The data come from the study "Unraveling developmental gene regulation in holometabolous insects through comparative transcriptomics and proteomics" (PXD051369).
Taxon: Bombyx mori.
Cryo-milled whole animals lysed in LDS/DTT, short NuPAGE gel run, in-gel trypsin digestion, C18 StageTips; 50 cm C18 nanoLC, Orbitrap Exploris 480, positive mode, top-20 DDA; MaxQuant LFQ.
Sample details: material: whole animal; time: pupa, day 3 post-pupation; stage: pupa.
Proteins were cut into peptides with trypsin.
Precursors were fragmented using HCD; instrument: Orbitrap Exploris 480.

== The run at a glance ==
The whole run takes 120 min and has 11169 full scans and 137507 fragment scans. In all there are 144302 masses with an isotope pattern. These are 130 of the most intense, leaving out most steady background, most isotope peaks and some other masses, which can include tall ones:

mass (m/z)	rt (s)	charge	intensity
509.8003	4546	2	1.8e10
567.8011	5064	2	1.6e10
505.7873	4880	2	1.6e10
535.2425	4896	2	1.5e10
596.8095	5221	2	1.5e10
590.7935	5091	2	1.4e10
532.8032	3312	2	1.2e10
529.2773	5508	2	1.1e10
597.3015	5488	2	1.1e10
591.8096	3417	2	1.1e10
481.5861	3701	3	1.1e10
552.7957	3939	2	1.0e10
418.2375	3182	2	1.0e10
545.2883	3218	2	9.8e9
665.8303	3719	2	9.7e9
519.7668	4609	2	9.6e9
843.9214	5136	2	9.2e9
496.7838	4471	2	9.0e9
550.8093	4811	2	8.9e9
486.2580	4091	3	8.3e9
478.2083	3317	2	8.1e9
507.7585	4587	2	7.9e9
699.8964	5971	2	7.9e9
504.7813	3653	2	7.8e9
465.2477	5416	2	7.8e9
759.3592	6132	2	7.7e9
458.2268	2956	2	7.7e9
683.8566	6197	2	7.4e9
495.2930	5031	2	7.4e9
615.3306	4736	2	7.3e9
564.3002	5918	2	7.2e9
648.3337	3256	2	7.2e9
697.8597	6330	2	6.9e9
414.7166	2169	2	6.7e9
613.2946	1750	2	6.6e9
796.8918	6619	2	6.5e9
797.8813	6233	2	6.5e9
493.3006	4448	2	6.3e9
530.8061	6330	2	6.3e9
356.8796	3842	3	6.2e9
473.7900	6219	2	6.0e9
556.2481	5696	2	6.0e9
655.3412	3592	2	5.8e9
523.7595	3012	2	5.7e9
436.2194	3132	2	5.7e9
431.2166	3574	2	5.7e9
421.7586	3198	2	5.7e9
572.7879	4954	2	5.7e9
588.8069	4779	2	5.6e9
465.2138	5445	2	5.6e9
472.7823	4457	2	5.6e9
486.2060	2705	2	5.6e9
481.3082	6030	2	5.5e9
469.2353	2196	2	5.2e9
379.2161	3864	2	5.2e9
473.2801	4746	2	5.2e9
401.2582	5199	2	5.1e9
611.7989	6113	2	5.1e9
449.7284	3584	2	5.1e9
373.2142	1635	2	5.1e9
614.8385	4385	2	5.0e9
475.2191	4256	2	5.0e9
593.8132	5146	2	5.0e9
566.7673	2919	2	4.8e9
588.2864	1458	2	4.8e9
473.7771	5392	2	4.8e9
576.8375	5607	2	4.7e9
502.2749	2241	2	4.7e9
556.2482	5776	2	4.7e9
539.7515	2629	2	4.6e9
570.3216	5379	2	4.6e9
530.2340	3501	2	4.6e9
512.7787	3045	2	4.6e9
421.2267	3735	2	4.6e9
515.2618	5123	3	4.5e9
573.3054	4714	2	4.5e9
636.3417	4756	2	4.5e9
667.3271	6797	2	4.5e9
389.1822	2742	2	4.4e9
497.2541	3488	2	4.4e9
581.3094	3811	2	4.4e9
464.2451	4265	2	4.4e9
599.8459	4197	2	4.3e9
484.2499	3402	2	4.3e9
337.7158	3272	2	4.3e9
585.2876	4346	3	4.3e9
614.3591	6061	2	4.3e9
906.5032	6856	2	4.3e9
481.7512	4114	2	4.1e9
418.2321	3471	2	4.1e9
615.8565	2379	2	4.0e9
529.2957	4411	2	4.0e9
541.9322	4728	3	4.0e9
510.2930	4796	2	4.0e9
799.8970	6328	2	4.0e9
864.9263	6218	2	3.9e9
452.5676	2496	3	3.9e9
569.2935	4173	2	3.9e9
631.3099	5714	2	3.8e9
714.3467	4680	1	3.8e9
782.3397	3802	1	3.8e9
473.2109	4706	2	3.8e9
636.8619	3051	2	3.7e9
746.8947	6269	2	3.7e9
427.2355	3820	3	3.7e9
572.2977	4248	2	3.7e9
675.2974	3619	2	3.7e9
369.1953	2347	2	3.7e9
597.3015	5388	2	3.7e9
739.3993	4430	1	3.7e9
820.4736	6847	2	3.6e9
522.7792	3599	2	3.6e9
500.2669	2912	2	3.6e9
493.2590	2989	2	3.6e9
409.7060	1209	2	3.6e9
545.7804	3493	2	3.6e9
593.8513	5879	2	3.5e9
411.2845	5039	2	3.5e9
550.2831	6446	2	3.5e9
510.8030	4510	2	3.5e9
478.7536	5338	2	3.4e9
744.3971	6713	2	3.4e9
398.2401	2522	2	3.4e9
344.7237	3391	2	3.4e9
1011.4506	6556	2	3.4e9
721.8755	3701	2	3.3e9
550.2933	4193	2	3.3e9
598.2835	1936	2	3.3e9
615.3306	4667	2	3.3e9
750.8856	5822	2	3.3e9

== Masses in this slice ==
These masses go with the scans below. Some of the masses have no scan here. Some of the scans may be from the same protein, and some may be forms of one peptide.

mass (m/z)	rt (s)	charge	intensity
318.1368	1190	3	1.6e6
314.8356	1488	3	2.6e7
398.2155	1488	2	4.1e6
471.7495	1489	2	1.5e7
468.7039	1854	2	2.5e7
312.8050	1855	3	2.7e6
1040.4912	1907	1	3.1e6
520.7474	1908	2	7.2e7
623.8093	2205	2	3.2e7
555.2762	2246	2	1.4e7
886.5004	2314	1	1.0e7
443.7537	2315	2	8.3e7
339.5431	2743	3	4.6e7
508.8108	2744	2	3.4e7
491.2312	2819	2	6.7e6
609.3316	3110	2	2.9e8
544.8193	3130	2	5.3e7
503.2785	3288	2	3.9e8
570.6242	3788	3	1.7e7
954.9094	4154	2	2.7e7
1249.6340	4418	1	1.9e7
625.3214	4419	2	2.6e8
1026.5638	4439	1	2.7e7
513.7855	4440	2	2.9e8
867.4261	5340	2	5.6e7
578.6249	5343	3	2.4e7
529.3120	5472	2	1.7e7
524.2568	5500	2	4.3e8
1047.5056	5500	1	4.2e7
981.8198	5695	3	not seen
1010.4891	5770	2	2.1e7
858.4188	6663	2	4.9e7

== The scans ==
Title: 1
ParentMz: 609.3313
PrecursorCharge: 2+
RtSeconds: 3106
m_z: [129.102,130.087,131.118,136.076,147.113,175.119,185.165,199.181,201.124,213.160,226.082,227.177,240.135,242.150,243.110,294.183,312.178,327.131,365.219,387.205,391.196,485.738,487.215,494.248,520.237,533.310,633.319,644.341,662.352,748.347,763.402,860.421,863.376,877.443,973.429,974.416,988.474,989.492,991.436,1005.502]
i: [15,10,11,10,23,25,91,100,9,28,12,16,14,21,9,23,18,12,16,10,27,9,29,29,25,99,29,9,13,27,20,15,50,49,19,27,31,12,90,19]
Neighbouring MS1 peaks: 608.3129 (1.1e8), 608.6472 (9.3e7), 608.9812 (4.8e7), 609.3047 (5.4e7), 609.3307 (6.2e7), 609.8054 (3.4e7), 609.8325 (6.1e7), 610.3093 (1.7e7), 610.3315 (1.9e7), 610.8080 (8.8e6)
Ions assigned: 147.113 = y1 +K, 294.183 = y2 +F, 365.219 = y3 +A, 533.310 = y5 +PA, 662.352 = y6 +E, 763.402 = y7 +T, 877.443 = y8 +N, 1005.502 = y9 +Q, 213.160 = b2 +VL, 129.102 = y1-H2O, 130.087 = y1-NH3, 644.341 = y6-H2O, 860.421 = y8-NH3, 988.474 = y9-NH3, 494.248 = y9-H2O++, 185.165 = a2, 240.135 = int(PAA), 242.150 = int(LQ), 243.110 = int(QN), 387.205 = int(PAAF)
Putative IDs:
  VLQNTEPAAFK, 99%
Probable co-eluting peptide: LIQDDLESER (2+, m/z 609.30): 175.119 = y1, 227.177 = b2, 391.196 = y3, 520.237 = y4, 633.319 = y5, 748.347 = y6, 863.376 = y7, 991.436 = y8

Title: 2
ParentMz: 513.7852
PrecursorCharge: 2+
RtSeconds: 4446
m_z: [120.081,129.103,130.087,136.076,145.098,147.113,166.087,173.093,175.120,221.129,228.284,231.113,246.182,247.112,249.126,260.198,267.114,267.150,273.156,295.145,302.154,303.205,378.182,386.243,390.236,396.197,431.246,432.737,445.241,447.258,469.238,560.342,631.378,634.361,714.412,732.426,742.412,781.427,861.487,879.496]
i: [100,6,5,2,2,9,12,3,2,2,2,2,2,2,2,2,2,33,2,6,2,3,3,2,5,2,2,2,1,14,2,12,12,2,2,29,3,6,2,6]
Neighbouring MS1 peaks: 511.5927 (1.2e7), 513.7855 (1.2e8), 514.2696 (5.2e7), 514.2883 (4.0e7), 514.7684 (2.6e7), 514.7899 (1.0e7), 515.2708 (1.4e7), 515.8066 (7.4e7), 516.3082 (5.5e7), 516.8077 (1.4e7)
Ions assigned: 147.113 = y1 +K, 246.182 = y2 +V, 303.205 = y3 +G, 390.236 = y4 +S, 447.258 = y5 +G, 560.342 = y6 +L, 631.378 = y7 +A, 732.426 = y8 +T, 879.496 = y9 +F, 295.145 = b2 +FF, 396.197 = b3 +T, 129.103 = y1-H2O, 130.087 = y1-NH3, 714.412 = y8-H2O, 861.487 = y9-H2O, 431.246 = y9-H2O++, 378.182 = b3-H2O, 267.150 = a2, 145.098 = int(TA-CO), 173.093 = int(TA), 221.129 = int(FT-CO), 231.113 = int(FT-H2O), 249.126 = int(FT), 120.081 = imm. F
Putative IDs:
  FFTALGSGVK, 99%

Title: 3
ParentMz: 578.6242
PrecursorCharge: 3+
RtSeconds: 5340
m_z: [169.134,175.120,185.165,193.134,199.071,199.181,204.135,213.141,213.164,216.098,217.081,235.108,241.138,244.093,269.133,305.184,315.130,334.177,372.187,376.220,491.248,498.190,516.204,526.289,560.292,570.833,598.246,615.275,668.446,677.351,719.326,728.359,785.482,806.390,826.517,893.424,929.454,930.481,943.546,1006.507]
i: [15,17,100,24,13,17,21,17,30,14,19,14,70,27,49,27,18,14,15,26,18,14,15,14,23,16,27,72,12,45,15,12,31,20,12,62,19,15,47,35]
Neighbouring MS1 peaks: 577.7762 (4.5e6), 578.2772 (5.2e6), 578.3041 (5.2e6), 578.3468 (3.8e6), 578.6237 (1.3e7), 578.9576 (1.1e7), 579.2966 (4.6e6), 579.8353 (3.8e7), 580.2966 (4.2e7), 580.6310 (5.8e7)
Ions assigned: 204.135 = y2 +GK, 305.184 = y3 +T, 376.220 = y4 +A, 491.248 = y5 +D, 677.351 = y7 +VS, 806.390 = y8 +E, 893.424 = y9 +S, 1006.507 = y10 +L, 244.093 = b2 +NE, 315.130 = b3 +A, 516.204 = b5 +SN, 615.275 = b6 +V, 728.359 = b7 +I, 598.246 = b6-NH3, 216.098 = a2, 199.071 = int(SE-H2O), 217.081 = int(SE), 372.187 = int(ASNV)
Putative IDs:
  NEASNVILSEVSDATGK, 99%

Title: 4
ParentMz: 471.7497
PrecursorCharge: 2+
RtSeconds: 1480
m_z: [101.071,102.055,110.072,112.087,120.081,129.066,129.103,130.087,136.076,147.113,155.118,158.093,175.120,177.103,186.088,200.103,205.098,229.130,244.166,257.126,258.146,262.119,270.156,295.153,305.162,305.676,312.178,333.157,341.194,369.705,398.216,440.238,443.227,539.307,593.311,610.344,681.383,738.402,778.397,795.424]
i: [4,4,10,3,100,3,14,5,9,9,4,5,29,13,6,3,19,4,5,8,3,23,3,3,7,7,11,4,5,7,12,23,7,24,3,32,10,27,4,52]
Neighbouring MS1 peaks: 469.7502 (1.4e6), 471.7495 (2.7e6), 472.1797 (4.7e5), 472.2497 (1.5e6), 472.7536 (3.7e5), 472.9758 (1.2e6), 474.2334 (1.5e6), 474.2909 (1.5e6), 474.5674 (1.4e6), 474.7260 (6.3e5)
Ions assigned: 175.120 = y1 +R, 312.178 = y2 +H, 440.238 = y3 +Q, 539.307 = y4 +V, 270.156 = y4++, 610.344 = y5 +A, 305.676 = y5++, 681.383 = y6 +A, 341.194 = y6++, 738.402 = y7 +G, 369.705 = y7++, 795.424 = y8 +G, 398.216 = y8++, 205.098 = b2 +FG, 262.119 = b3 +G, 333.157 = b4 +A, 158.093 = y1-NH3, 295.153 = y2-NH3, 593.311 = y5-NH3, 778.397 = y8-NH3, 177.103 = a2, 305.162 = a4, 129.066 = int(GA), 186.088 = int(GGA), 200.103 = int(GAA), 257.126 = int(GGAA), 101.071 = imm. Q, 110.072 = imm. H, 112.087 = imm. R-NH3, 120.081 = imm. F
Putative IDs:
  FGGAAVQHR, 99%

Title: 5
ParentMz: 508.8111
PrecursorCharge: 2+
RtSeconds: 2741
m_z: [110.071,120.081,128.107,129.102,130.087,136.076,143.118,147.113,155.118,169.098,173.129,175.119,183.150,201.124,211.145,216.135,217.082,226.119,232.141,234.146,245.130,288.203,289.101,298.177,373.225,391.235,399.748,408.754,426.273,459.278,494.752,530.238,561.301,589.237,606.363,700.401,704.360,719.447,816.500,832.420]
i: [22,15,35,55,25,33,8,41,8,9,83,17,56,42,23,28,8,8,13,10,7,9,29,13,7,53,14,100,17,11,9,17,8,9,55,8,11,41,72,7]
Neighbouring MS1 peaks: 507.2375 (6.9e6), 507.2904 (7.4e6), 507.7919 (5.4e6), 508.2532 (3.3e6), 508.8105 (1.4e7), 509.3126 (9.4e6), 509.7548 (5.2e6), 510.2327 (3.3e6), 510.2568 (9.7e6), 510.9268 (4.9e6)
Ions assigned: 147.113 = y1 +K, 391.235 = y3 +PF, 606.363 = y5 +SK, 719.447 = y6 +L, 816.500 = y7 +P, 408.754 = y7++, 459.278 = y8++ +T, 201.124 = b2 +VT, 298.177 = b3 +P, 129.102 = y1-H2O, 130.087 = y1-NH3, 373.225 = y3-H2O, 399.748 = y7-H2O++, 173.129 = a2, 183.150 = int(PL-CO), 211.145 = int(PL), 216.135 = int(SK), 245.130 = int(PF), 426.273 = int(PLSK), 120.081 = imm. F
Putative IDs:
  VTPLSKPFK, 99%

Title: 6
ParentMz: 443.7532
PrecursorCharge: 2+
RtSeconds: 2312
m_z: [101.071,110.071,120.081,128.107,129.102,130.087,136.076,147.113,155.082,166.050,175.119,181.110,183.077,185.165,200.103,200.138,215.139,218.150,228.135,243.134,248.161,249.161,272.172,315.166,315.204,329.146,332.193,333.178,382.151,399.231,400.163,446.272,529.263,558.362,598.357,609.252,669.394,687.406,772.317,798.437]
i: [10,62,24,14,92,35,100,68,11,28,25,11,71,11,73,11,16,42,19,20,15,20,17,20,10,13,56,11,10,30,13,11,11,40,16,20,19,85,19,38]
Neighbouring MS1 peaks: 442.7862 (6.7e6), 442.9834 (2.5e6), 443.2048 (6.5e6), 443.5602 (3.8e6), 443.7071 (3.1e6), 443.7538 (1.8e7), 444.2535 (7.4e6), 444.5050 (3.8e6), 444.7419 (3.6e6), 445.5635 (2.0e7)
Ions assigned: 147.113 = y1 +K, 218.150 = y2 +A, 332.193 = y3 +N, 558.362 = y5 +LL, 687.406 = y6 +E, 200.103 = b2 +AQ, 329.146 = b3 +E, 129.102 = y1-H2O, 130.087 = y1-NH3, 200.138 = y2-H2O, 315.166 = y3-NH3, 669.394 = y6-H2O, 798.437 = y7-NH3, 399.231 = y7-H2O++, 183.077 = b2-NH3, 215.139 = int(EL-CO), 228.135 = int(LN), 243.134 = int(EL), 101.071 = imm. Q
Putative IDs:
  AQELLNAK, 90%

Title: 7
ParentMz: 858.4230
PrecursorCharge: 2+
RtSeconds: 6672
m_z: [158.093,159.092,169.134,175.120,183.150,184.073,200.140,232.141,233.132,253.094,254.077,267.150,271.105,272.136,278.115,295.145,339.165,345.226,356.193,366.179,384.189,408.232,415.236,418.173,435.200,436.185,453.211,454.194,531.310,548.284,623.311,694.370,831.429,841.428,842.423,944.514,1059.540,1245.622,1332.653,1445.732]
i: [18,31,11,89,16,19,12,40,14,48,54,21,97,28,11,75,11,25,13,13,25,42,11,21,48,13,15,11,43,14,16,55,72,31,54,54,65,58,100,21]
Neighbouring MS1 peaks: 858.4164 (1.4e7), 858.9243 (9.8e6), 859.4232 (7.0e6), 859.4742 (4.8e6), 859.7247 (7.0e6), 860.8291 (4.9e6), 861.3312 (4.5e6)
Ions assigned: 175.120 = y1 +R, 232.141 = y2 +G, 345.226 = y3 +I, 531.310 = y4 +W, 694.370 = y5 +Y, 831.429 = y6 +H, 944.514 = y7 +I, 1059.540 = y8 +D, 1245.622 = y9 +W, 623.311 = y9++, 1332.653 = y10 +S, 1445.732 = y11 +L, 271.105 = b2 +[Acetyl]-NN, 384.189 = b3 +L, 158.093 = y1-NH3, 253.094 = b2-H2O, 254.077 = b2-NH3, 366.179 = b3-H2O, 453.211 = b4-H2O, 454.194 = b4-NH3, 356.193 = a3, 159.092 = imm. W
Putative IDs:
  [Acetyl]-NNLSWDIHYWIGR, 75%
  other, 25%

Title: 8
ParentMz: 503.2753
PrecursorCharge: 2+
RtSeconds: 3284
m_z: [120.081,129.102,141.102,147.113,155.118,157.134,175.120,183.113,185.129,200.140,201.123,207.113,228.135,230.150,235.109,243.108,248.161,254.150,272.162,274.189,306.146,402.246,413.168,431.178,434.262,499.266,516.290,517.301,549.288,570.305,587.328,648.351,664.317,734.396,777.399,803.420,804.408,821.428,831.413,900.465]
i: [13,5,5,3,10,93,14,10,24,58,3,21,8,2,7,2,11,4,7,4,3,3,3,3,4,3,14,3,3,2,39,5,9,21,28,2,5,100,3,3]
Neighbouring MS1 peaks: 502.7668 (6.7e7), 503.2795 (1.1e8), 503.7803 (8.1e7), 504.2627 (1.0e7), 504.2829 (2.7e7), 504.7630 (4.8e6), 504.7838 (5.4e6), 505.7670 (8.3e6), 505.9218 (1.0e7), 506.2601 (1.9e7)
Ions assigned: 175.120 = y1 +R, 274.189 = y2 +V, 402.246 = y3 +Q, 516.290 = y4 +N, 587.328 = y5 +A, 734.396 = y6 +F, 821.428 = y7 +S, 185.129 = b2 +AI, 272.162 = b3 +S, 499.266 = y4-NH3, 570.305 = y5-NH3, 803.420 = y7-H2O, 804.408 = y7-NH3, 254.150 = b3-H2O, 157.134 = a2, 183.113 = int(IS-H2O), 200.140 = int(QV-CO), 201.123 = int(IS), 207.113 = int(SF-CO), 228.135 = int(QV), 235.109 = int(SF), 243.108 = int(NQ), 306.146 = int(SFA), 120.081 = imm. F
Putative IDs:
  AISFANQVR, 90%

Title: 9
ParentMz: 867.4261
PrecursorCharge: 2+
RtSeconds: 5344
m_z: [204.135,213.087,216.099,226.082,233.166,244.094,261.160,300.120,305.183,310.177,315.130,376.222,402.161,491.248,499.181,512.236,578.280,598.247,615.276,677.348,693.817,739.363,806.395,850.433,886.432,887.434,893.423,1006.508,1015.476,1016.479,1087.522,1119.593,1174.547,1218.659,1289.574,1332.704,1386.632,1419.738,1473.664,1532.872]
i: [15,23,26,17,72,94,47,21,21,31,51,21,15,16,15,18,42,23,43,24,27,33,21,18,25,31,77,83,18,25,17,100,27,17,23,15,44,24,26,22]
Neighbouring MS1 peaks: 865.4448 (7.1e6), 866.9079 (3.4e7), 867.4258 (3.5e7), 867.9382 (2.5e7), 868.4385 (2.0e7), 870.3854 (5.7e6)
The same neutral mass as scan 3, in a different charge state and at about the same time. Shared peaks include that scan's y2, y3, y4, y5, y7, y8, y9 and y10.
Ions assigned: 204.135 = y2 +GK, 305.183 = y3 +T, 376.222 = y4 +A, 491.248 = y5 +D, 578.280 = y6 +S, 677.348 = y7 +V, 806.395 = y8 +E, 893.423 = y9 +S, 1006.508 = y10 +L, 1119.593 = y11 +I, 1218.659 = y12 +V, 1332.704 = y13 +N, 1419.738 = y14 +S, 244.094 = b2 +NE, 315.130 = b3 +A, 402.161 = b4 +S, 615.276 = b6 +NV, 226.082 = b2-H2O, 499.181 = b5-NH3, 598.247 = b6-NH3, 216.099 = a2
Putative IDs:
  NEASNVILSEVSDATGK, 90%

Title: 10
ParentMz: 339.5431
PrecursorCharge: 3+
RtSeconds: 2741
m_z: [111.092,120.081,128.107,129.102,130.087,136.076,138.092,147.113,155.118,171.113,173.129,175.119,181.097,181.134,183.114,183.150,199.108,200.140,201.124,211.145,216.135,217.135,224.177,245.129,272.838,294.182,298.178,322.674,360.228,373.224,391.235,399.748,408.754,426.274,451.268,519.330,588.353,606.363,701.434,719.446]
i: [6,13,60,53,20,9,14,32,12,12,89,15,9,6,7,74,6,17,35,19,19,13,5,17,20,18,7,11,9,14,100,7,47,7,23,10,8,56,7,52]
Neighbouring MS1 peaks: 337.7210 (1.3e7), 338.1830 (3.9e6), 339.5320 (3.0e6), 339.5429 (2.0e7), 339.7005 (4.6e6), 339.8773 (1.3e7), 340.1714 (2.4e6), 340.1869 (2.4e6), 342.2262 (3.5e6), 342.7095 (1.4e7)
Same neutral mass as scan 5, in a different charge state and at about the same time. The peaks in common include that scan's b2, b3, y1, y3, y5, y6 and y7++.
Ions assigned: 147.113 = y1 +K, 294.182 = y2 +F, 391.235 = y3 +P, 519.330 = y4 +K, 606.363 = y5 +S, 719.446 = y6 +L, 360.228 = y6++, 408.754 = y7++ +P, 272.838 = y7+++, 201.124 = b2 +VT, 298.178 = b3 +P, 129.102 = y1-H2O, 130.087 = y1-NH3, 373.224 = y3-H2O, 588.353 = y5-H2O, 701.434 = y6-H2O, 399.748 = y7-H2O++, 183.114 = b2-H2O, 173.129 = a2, 171.113 = int(TP-CO), 181.097 = int(TP-H2O), 183.150 = int(PL-CO), 199.108 = int(TP), 211.145 = int(PL), 216.135 = int(SK), 217.135 = int(PF-CO), 245.129 = int(PF), 426.274 = int(PLSK), 120.081 = imm. F
Putative IDs:
  VTPLSKPFK, 99%

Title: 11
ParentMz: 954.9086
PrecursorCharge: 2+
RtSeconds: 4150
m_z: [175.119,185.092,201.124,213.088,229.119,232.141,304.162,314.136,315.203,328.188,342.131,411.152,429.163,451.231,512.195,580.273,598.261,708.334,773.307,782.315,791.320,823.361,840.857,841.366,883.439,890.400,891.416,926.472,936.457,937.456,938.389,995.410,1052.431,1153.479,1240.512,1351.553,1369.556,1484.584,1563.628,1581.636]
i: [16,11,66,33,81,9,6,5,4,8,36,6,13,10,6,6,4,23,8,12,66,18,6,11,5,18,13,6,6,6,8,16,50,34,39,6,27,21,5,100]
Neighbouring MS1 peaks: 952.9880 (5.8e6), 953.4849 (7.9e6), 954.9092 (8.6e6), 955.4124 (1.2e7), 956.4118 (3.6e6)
Ions assigned: 175.119 = y1 +R, 304.162 = y2 +E, 451.231 = y3 +F, 580.273 = y4 +E, 708.334 = y5 +Q, 823.361 = y6 +D, 938.389 = y7 +D, 995.410 = y8 +G, 1052.431 = y9 +G, 1153.479 = y10 +T, 1240.512 = y11 +S, 1369.556 = y12 +E, 1484.584 = y13 +D, 1581.636 = y14 +P, 791.320 = y14++, 840.857 = y15++ +V, 229.119 = b2 +DL, 328.188 = b3 +V, 1351.553 = y12-H2O, 1563.628 = y14-H2O, 782.315 = y14-H2O++, 201.124 = a2, 185.092 = int(PD-CO), 213.088 = int(PD), 342.131 = int(PDE), 429.163 = int(PDES), 841.366 = y15++ isotope
Putative IDs:
  DLVPDESTGGDDQEFER, 99%

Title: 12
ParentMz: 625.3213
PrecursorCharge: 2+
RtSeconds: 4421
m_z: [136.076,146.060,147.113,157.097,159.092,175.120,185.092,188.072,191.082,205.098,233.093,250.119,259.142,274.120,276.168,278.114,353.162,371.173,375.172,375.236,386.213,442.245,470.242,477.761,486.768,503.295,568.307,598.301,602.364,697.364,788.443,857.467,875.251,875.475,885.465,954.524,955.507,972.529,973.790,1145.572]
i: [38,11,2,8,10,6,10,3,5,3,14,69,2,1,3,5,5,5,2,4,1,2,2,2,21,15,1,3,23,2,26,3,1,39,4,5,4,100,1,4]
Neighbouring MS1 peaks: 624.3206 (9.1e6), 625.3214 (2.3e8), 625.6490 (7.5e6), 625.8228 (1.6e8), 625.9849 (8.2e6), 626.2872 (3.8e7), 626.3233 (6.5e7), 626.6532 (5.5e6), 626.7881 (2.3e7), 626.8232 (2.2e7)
Ions assigned: 175.120 = y1 +R, 276.168 = y2 +T, 375.236 = y3 +V, 503.295 = y4 +Q, 602.364 = y5 +V, 788.443 = y6 +W, 875.475 = y7 +S, 972.529 = y8 +P, 486.768 = y8++, 278.114 = b2 +NY, 259.142 = y2-NH3, 386.213 = y6-NH3++, 857.467 = y7-H2O, 954.524 = y8-H2O, 955.507 = y8-NH3, 477.761 = y8-H2O++, 250.119 = a2, 157.097 = int(PS-CO), 185.092 = int(PS), 274.120 = int(SW), 353.162 = int(PSW-H2O), 371.173 = int(PSW), 470.242 = int(PSWV), 598.301 = int(PSWVQ), 697.364 = int(PSWVQV), 136.076 = imm. Y, 159.092 = imm. W
Putative IDs:
  NYPSWVQVTR, 99%

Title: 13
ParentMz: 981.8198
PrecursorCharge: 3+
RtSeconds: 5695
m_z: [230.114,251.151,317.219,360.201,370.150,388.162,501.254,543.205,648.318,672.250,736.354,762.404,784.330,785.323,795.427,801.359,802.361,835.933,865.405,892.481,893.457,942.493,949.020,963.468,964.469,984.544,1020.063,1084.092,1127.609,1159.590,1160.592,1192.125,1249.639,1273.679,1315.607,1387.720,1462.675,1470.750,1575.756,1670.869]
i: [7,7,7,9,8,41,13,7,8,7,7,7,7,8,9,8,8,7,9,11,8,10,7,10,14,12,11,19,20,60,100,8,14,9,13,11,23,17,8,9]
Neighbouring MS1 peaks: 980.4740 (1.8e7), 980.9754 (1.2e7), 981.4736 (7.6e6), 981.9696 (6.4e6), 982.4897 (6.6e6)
Ions assigned: 795.427 = y8, 942.493 = y9 +F, 1470.750 = y14, 1670.869 = y16 +TV, 835.933 = y16++, 892.481 = y17++ +L, 949.020 = y18++ +I, 984.544 = y19++ +A, 1020.063 = y20++ +A, 1084.092 = y22++ +GA, 1127.609 = y23++ +S, 1192.125 = y24++ +E, 1249.639 = y25++ +D, 543.205 = b5-H2O, 672.250 = b6-H2O
Putative IDs:
  ESTQDESGAAAILTVGLDDKFGGAAVQHR, 90%
Probable co-eluting peptide: GQC[Carbamidomethyl]DLNIPVVQNFDANR (2+, m/z 980.47): 360.201 = y3, 801.359 = b7, 963.468 = y8, 1159.590 = y10

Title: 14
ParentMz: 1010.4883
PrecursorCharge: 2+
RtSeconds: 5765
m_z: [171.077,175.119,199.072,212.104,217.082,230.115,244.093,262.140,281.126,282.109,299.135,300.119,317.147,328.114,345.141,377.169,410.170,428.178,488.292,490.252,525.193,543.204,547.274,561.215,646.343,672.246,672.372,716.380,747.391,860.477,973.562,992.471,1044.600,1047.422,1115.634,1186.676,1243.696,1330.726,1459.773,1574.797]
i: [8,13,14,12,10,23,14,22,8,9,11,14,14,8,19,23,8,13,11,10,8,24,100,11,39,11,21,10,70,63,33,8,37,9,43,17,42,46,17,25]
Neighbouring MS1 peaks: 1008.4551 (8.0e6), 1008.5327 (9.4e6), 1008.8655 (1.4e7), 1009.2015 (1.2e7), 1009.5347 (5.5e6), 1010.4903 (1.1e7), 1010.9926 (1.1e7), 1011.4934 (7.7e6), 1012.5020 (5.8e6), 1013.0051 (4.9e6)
Ions assigned: 262.140 = y2 +DK, 377.169 = y3 +D, 490.252 = y4 +L, 547.274 = y5 +G, 646.343 = y6 +V, 747.391 = y7 +T, 860.477 = y8 +L, 973.562 = y9 +I, 1044.600 = y10 +A, 1115.634 = y11 +A, 1186.676 = y12 +A, 1243.696 = y13 +G, 1330.726 = y14 +S, 1459.773 = y15 +E, 1574.797 = y16 +D, 217.082 = b2 +ES, 561.215 = b5 +TQD, 1047.422 = b11, 199.072 = b2-H2O, 300.119 = b3-H2O, 428.178 = b4-H2O, 543.204 = b5-H2O, 672.246 = b6-H2O, 212.104 = int(TQ-H2O), 230.115 = int(TQ), 244.093 = int(QD), 299.135 = int(STQ-H2O), 317.147 = int(STQ), 345.141 = int(TQD)
Putative IDs:
  ESTQDESGAAAILTVGLDDK, 99%

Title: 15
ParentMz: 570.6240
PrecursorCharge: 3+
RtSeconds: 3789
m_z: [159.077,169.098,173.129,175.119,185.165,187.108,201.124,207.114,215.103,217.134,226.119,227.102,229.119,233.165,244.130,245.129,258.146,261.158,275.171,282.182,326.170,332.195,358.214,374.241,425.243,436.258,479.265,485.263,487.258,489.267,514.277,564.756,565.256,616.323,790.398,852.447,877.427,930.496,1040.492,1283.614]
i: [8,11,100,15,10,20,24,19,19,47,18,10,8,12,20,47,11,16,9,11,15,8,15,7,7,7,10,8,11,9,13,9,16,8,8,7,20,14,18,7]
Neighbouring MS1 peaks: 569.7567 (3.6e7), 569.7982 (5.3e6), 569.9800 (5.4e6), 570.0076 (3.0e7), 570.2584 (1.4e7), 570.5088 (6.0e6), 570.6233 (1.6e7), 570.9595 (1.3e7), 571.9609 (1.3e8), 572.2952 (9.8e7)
Ions assigned: 275.171 = y2 +QK, 374.241 = y3 +V, 489.267 = y4 +D, 790.398 = y7 +SDV, 877.427 = y8 +S, 1040.492 = y9 +Y, 1283.614 = y11 +DK, 215.103 = b2 +VD, 258.146 = y2-NH3, 187.108 = a2
Putative IDs:
  VDIVDKYSSDVDVQK, 99%

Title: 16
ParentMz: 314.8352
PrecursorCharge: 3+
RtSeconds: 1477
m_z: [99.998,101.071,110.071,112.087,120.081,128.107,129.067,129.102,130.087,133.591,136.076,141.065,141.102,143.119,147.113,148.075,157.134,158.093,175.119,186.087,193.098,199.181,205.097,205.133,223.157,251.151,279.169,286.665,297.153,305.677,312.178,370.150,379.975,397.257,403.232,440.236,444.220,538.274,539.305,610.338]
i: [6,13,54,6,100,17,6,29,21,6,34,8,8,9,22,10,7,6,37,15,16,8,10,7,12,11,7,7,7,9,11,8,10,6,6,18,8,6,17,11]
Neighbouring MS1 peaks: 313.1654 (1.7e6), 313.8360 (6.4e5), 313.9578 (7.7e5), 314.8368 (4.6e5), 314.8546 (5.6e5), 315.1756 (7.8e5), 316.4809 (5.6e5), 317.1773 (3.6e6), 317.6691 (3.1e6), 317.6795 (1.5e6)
Same neutral mass as scan 4, in a different charge state and at about the same time. Recurring here: scan 4's b2, y1, y2, y3, y4, y5 and y5++.
Ions assigned: 175.119 = y1 +R, 312.178 = y2 +H, 440.236 = y3 +Q, 539.305 = y4 +V, 610.338 = y5 +A, 305.677 = y5++, 205.097 = b2 +FG, 158.093 = y1-NH3, 129.067 = int(GA), 186.087 = int(GGA), 101.071 = imm. Q, 110.071 = imm. H, 112.087 = imm. R-NH3, 120.081 = imm. F
Putative IDs:
  FGGAAVQHR, 99%

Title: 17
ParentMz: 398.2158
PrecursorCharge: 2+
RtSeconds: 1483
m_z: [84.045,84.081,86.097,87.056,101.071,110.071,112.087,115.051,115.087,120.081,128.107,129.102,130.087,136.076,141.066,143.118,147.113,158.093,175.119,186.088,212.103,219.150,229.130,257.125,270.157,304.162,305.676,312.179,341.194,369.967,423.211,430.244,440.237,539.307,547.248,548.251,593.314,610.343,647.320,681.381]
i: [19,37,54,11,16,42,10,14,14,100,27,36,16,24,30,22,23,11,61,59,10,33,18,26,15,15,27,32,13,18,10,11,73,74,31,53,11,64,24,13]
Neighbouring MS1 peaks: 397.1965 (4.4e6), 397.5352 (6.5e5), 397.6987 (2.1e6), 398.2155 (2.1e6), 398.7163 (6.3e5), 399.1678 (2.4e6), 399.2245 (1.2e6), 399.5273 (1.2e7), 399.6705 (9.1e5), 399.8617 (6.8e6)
Against scan 16, the neutral mass is about 147.07 Da lighter. The two peak together, so the shorter may have broken off the longer in the ion source. The peaks in common include scan 16's y1, y2, y3, y4, y5 and y5++.
Ions assigned: 175.119 = y1 +R, 312.179 = y2 +H, 440.237 = y3 +Q, 539.307 = y4 +V, 270.157 = y4++, 610.343 = y5 +A, 305.676 = y5++, 681.381 = y6 +A, 341.194 = y6++, 115.051 = b2 +GG, 186.088 = b3 +A, 257.125 = b4 +A, 423.211 = y3-NH3, 593.314 = y5-NH3, 87.056 = a2, 158.093 = a3, 229.130 = a4, 84.045 = imm. Q-NH3, 101.071 = imm. Q, 110.071 = imm. H, 112.087 = imm. R-NH3
Putative IDs:
  GGAAVQHR, 99%

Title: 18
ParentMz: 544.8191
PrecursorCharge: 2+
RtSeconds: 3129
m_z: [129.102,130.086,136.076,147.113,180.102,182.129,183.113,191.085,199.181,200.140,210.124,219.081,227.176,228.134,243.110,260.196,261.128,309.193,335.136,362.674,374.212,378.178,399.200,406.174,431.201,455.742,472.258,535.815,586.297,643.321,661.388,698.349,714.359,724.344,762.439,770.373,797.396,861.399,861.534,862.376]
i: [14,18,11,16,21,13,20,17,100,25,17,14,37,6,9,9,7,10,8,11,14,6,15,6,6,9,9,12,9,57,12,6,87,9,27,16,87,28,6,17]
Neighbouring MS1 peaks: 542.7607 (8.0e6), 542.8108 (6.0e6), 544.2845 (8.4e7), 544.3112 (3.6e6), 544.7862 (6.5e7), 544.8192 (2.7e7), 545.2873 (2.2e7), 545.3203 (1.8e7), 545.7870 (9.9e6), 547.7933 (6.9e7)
Ions assigned: 147.113 = y1 +K, 260.196 = y2 +L, 661.388 = y6, 762.439 = y7 +T, 228.134 = b2 +QV, 129.102 = y1-H2O, 130.086 = y1-NH3, 210.124 = b2-H2O, 309.193 = b3-H2O, 698.349 = b7-H2O, 200.140 = a2, 535.815 = precursor-H2O++
Putative IDs:
  QVVTNSSLLK, 99%

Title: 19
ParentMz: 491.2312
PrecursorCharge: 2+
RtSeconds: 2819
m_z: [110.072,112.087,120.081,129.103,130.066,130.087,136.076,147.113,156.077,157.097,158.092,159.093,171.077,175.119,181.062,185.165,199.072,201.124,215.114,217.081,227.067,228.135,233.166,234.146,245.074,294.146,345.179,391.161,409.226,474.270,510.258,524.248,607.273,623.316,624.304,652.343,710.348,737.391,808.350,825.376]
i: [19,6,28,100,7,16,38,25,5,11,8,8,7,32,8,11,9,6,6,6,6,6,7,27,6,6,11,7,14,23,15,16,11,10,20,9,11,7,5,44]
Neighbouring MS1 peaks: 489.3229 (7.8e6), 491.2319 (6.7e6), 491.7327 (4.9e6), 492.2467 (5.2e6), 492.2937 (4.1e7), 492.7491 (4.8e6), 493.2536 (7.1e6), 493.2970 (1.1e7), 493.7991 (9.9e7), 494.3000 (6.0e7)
Ions assigned: 147.113 = y1 +K, 234.146 = y2 +S, 510.258 = y4 +FE, 624.304 = y5 +N, 737.391 = y6 +L, 245.074 = b2 +ED, 129.103 = y1-H2O, 130.087 = y1-NH3, 345.179 = y3-H2O, 607.273 = y5-NH3, 227.067 = b2-H2O, 217.081 = a2, 391.161 = int(NFE), 120.081 = imm. F
Putative IDs:
  EDLNFESK, 99%

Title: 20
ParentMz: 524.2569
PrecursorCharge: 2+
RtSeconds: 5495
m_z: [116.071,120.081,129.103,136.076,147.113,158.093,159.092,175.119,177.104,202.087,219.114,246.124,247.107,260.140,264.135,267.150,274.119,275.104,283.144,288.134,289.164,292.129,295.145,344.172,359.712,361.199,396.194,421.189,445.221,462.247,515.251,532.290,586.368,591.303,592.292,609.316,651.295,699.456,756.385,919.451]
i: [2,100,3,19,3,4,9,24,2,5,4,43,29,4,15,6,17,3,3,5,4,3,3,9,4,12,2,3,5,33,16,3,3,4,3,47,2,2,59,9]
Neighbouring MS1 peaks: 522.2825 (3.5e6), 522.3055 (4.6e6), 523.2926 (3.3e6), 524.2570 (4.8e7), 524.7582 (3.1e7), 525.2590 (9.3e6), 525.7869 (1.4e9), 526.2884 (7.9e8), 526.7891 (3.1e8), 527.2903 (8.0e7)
Ions assigned: 175.119 = y1 +R, 361.199 = y2 +W, 462.247 = y3 +T, 609.316 = y4 +F, 756.385 = y5 +F, 919.451 = y6 +Y, 292.129 = b2 +QY, 158.093 = y1-NH3, 344.172 = y2-NH3, 445.221 = y3-NH3, 591.303 = y4-H2O, 592.292 = y4-NH3, 274.119 = b2-H2O, 275.104 = b2-NH3, 421.189 = b3-H2O, 264.135 = a2, 515.251 = precursor-H2O++, 260.140 = int(TW-CO), 267.150 = int(FF-CO), 288.134 = int(TW), 295.145 = int(FF), 396.194 = int(FFT), 120.081 = imm. F, 136.076 = imm. Y, 159.092 = imm. W
Putative IDs:
  QYFFTWR, 99%

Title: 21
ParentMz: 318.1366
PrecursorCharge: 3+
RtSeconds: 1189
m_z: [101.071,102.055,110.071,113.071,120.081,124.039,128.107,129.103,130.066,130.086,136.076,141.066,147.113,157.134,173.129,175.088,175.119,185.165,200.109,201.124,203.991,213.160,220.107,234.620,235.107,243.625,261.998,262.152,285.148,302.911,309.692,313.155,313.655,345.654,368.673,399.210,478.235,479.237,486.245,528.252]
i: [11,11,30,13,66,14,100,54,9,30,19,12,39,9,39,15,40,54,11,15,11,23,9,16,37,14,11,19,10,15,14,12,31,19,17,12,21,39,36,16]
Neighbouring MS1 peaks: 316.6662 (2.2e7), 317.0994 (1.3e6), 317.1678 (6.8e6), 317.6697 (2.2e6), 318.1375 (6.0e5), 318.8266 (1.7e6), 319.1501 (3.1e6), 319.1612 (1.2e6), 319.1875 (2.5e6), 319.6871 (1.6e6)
Ions assigned: 175.119 = y1 +R, 262.152 = y2 +S, 399.210 = y3 +H, 200.109 = y3++, 486.245 = y4 +S, 243.625 = y4++, 345.654 = y6++ +GM[Oxidation], 234.620 = y4-H2O++, 313.655 = y6-CH4SO++, 235.107 = a2, 110.071 = imm. H, 120.081 = imm. F
Putative IDs:
  DFGM[Oxidation]SHSR, 99%

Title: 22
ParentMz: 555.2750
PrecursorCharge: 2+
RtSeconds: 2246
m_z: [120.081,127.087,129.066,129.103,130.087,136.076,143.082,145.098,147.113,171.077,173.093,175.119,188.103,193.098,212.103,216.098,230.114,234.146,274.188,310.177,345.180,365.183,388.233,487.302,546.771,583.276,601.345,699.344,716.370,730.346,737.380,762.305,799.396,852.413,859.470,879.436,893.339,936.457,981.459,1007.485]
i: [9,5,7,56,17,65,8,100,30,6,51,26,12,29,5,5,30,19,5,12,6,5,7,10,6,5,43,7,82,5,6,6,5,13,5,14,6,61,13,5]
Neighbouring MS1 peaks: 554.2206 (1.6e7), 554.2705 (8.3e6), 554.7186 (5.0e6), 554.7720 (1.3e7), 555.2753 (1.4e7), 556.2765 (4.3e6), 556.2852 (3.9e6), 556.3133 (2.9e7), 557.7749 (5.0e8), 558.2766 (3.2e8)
Against scan 19, this peptide measures about 128.09 Da heavier. Shared peaks include scan 19's y1, y2 and y6.
Ions assigned: 147.113 = y1 +K, 234.146 = y2 +S, 737.380 = y6, 852.413 = y7 +D, 981.459 = y8 +E, 129.103 = y1-H2O, 130.087 = y1-NH3, 583.276 = b5-NH3, 730.346 = b6-NH3, 365.183 = b6-H2O++, 345.180 = a3, 546.771 = precursor-NH3++, 120.081 = imm. F
Putative IDs:
  KEDLNFESK, 90%

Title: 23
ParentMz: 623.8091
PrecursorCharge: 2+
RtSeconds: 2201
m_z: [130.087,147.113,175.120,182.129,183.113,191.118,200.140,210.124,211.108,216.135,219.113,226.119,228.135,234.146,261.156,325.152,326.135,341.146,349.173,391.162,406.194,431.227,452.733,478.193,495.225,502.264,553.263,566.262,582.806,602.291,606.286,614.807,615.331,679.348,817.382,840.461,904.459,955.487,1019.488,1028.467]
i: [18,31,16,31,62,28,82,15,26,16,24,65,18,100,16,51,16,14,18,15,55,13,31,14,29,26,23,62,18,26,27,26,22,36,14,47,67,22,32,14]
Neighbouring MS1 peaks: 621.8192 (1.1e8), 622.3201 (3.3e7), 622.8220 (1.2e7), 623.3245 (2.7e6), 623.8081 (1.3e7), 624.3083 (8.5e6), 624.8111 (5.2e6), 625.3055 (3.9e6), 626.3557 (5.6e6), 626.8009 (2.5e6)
Ions assigned: 147.113 = y1 +K, 261.156 = y2 +N, 495.225 = y4 +SM[Oxidation], 566.262 = y5 +A, 679.348 = y6 +I, 904.459 = y8 +PQ, 452.733 = y8++, 1019.488 = y9 +D, 228.135 = b2 +QV, 130.087 = y1-NH3, 391.162 = y3-NH3, 431.227 = y4-CH4SO, 478.193 = y4-NH3, 502.264 = y5-CH4SO, 840.461 = y8-CH4SO, 955.487 = y9-CH4SO, 210.124 = b2-H2O, 211.108 = b2-NH3, 325.152 = b3-H2O, 326.135 = b3-NH3, 200.140 = a2, 614.807 = precursor-H2O++, 226.119 = int(PQ), 341.146 = int(DPQ)
Putative IDs:
  QVDPQIASM[Oxidation]NK, 99%

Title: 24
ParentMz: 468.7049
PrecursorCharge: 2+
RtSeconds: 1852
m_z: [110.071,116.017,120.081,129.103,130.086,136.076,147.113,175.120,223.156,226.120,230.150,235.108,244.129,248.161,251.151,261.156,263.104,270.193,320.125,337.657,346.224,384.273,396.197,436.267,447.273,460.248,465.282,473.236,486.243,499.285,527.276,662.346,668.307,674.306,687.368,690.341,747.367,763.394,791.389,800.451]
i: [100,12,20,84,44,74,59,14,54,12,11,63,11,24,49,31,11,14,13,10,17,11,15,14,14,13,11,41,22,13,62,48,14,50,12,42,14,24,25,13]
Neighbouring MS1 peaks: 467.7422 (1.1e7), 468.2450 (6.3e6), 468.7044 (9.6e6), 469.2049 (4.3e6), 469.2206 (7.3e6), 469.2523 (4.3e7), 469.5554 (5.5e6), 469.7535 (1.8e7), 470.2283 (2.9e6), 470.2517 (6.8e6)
Compared with scan 21, the neutral mass is about 15.99 Da lighter. Shared peaks include that scan's y1 and y4. Moved by the same mass, divided by the ion's charge: scan 21's y6++ to 337.657.
Ions assigned: 175.120 = y1 +R, 486.243 = y4 +SHS, 674.306 = y6 +GM, 337.657 = y6++, 263.104 = b2 +DF, 320.125 = b3 +G, 235.108 = a2, 110.071 = imm. H, 120.081 = imm. F
Putative IDs:
  DFGMSHSR, 95%
Probable co-eluting peptide: HLLTPDNK (2+, m/z 469.26): 147.113 = y1, 251.151 = b2, 261.156 = y2, 465.282 = b4, 473.236 = y4, 687.368 = y6, 800.451 = y7

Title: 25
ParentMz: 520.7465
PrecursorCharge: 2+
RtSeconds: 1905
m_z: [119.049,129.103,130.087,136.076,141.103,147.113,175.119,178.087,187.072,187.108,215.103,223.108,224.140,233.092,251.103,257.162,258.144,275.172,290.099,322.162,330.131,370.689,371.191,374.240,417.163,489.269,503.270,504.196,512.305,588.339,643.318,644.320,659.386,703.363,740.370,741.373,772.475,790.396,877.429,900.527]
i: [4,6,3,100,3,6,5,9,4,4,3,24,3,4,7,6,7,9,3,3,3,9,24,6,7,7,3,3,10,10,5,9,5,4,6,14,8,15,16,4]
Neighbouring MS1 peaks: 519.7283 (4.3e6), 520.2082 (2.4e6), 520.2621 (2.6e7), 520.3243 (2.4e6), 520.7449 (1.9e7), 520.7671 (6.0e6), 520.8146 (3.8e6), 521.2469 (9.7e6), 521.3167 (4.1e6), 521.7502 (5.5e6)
Relative to scan 15, this peptide measures about 669.37 Da lighter. Recurring here: that scan's y2, y3, y4, y7 and y8.
Ions assigned: 147.113 = y1 +K, 275.172 = y2 +Q, 374.240 = y3 +V, 489.269 = y4 +D, 588.339 = y5 +V, 703.363 = y6 +D, 790.396 = y7 +S, 877.429 = y8 +S, 251.103 = b2 +YS, 129.103 = y1-H2O, 130.087 = y1-NH3, 257.162 = y2-H2O, 258.144 = y2-NH3, 233.092 = b2-H2O, 223.108 = a2, 187.108 = int(DV-CO), 215.103 = int(DV), 290.099 = int(SSD), 330.131 = int(DVD), 417.163 = int(SDVD), 136.076 = imm. Y
Putative IDs:
  YSSDVDVQK, 90%

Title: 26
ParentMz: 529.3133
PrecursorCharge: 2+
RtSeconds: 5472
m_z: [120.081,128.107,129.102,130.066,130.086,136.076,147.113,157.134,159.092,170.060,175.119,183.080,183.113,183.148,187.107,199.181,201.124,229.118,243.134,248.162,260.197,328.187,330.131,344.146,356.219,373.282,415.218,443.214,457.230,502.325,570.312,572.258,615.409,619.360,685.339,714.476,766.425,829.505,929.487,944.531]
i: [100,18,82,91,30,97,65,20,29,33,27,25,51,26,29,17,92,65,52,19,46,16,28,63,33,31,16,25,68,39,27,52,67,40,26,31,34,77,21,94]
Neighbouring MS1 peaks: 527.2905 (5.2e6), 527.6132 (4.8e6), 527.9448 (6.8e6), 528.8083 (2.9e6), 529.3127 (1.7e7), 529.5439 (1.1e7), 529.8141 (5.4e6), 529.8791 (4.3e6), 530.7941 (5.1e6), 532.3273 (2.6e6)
Ions assigned: 147.113 = y1 +K, 260.197 = y2 +I, 373.282 = y3 +I, 502.325 = y4 +E, 615.409 = y5 +I, 714.476 = y6 +V, 829.505 = y7 +D, 944.531 = y8 +D, 229.118 = b2 +LD, 344.146 = b3 +D, 443.214 = b4 +V, 685.339 = b6 +IE, 129.102 = y1-H2O, 130.086 = y1-NH3, 201.124 = a2, 415.218 = a4, 243.134 = int(IE), 328.187 = int(DVI), 330.131 = int(DDV), 356.219 = int(IEI), 457.230 = int(DVIE)
Putative IDs:
  LDDVIEIIK, 99%

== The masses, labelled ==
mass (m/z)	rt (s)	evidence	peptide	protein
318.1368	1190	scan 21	DFGM[Oxidation]SHSR	Gelsolin-like domain-containing protein (A0A8R2HNI6)
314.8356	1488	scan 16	FGGAAVQHR	Gelsolin-like domain-containing protein (A0A8R2HNI6)
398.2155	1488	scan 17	GGAAVQHR	Gelsolin-like domain-containing protein (A0A8R2HNI6)
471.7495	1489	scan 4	FGGAAVQHR	Gelsolin-like domain-containing protein (A0A8R2HNI6)
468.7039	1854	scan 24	DFGMSHSR	Gelsolin-like domain-containing protein (A0A8R2HNI6)
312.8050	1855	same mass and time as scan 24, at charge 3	DFGMSHSR	Gelsolin-like domain-containing protein (A0A8R2HNI6)
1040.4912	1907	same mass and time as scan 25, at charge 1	YSSDVDVQK	Gelsolin-like domain-containing protein (A0A8R2HNI6)
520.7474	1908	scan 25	YSSDVDVQK	Gelsolin-like domain-containing protein (A0A8R2HNI6)
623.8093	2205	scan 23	QVDPQIASM[Oxidation]NK	Gelsolin-like domain-containing protein (A0A8R2HNI6)
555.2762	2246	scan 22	KEDLNFESK	type I protein arginine methyltransferase (A0A8R2ALF4)
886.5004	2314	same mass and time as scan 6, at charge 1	AQELLNAK	Gelsolin-like domain-containing protein (A0A8R2HNI6)
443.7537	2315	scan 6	AQELLNAK	Gelsolin-like domain-containing protein (A0A8R2HNI6)
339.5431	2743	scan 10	VTPLSKPFK	Gelsolin-like domain-containing protein (A0A8R2HNI6)
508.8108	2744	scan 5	VTPLSKPFK	Gelsolin-like domain-containing protein (A0A8R2HNI6)
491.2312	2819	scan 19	EDLNFESK	type I protein arginine methyltransferase (A0A8R2ALF4)
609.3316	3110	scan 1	VLQNTEPAAFK	Gelsolin-like domain-containing protein (A0A8R2HNI6)
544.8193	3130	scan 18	QVVTNSSLLK	type I protein arginine methyltransferase (A0A8R2ALF4)
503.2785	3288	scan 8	AISFANQVR	Gelsolin-like domain-containing protein (A0A8R2HNI6)
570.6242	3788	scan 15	VDIVDKYSSDVDVQK	Gelsolin-like domain-containing protein (A0A8R2HNI6)
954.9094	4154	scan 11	DLVPDESTGGDDQEFER	Gelsolin-like domain-containing protein (A0A8R2HNI6)
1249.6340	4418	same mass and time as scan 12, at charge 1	NYPSWVQVTR	Gelsolin-like domain-containing protein (A0A8R2HNI6)
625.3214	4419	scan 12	NYPSWVQVTR	Gelsolin-like domain-containing protein (A0A8R2HNI6)
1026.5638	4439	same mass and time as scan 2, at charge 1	FFTALGSGVK	Gelsolin-like domain-containing protein (A0A8R2HNI6)
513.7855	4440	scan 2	FFTALGSGVK	Gelsolin-like domain-containing protein (A0A8R2HNI6)
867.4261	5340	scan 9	NEASNVILSEVSDATGK	Gelsolin-like domain-containing protein (A0A8R2HNI6)
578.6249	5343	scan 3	NEASNVILSEVSDATGK	Gelsolin-like domain-containing protein (A0A8R2HNI6)
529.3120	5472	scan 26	LDDVIEIIK	type I protein arginine methyltransferase (A0A8R2ALF4)
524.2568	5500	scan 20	QYFFTWR	Gelsolin-like domain-containing protein (A0A8R2HNI6)
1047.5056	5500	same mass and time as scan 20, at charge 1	QYFFTWR	Gelsolin-like domain-containing protein (A0A8R2HNI6)
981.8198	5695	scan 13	ESTQDESGAAAILTVGLDDKFGGAAVQHR	Gelsolin-like domain-containing protein (A0A8R2HNI6)
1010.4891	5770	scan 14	ESTQDESGAAAILTVGLDDK	Gelsolin-like domain-containing protein (A0A8R2HNI6)
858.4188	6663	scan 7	[Acetyl]-NNLSWDIHYWIGR (uncertain)	Gelsolin-like domain-containing protein (A0A8R2HNI6), if the peptide is right

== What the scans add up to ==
- Scans 1, 2, 3, 4, 5, 6, 8, 9, 10, 11, 12, 13, 14, 15, 16, 17, 20, 21, 23, 24 and 25: 17 peptides of Gelsolin-like domain-containing protein (A0A8R2HNI6). These scans cover residues 109-137, 192-202, 230-238, 248-306, 309-317 and 356-399 of its 401 residues. Scan 7 may belong here too.
- Scans 18, 19, 22 and 26: 4 peptides of type I protein arginine methyltransferase (A0A8R2ALF4). These scans cover residues 120-128, 229-238 and 247-255 of its 356 residues.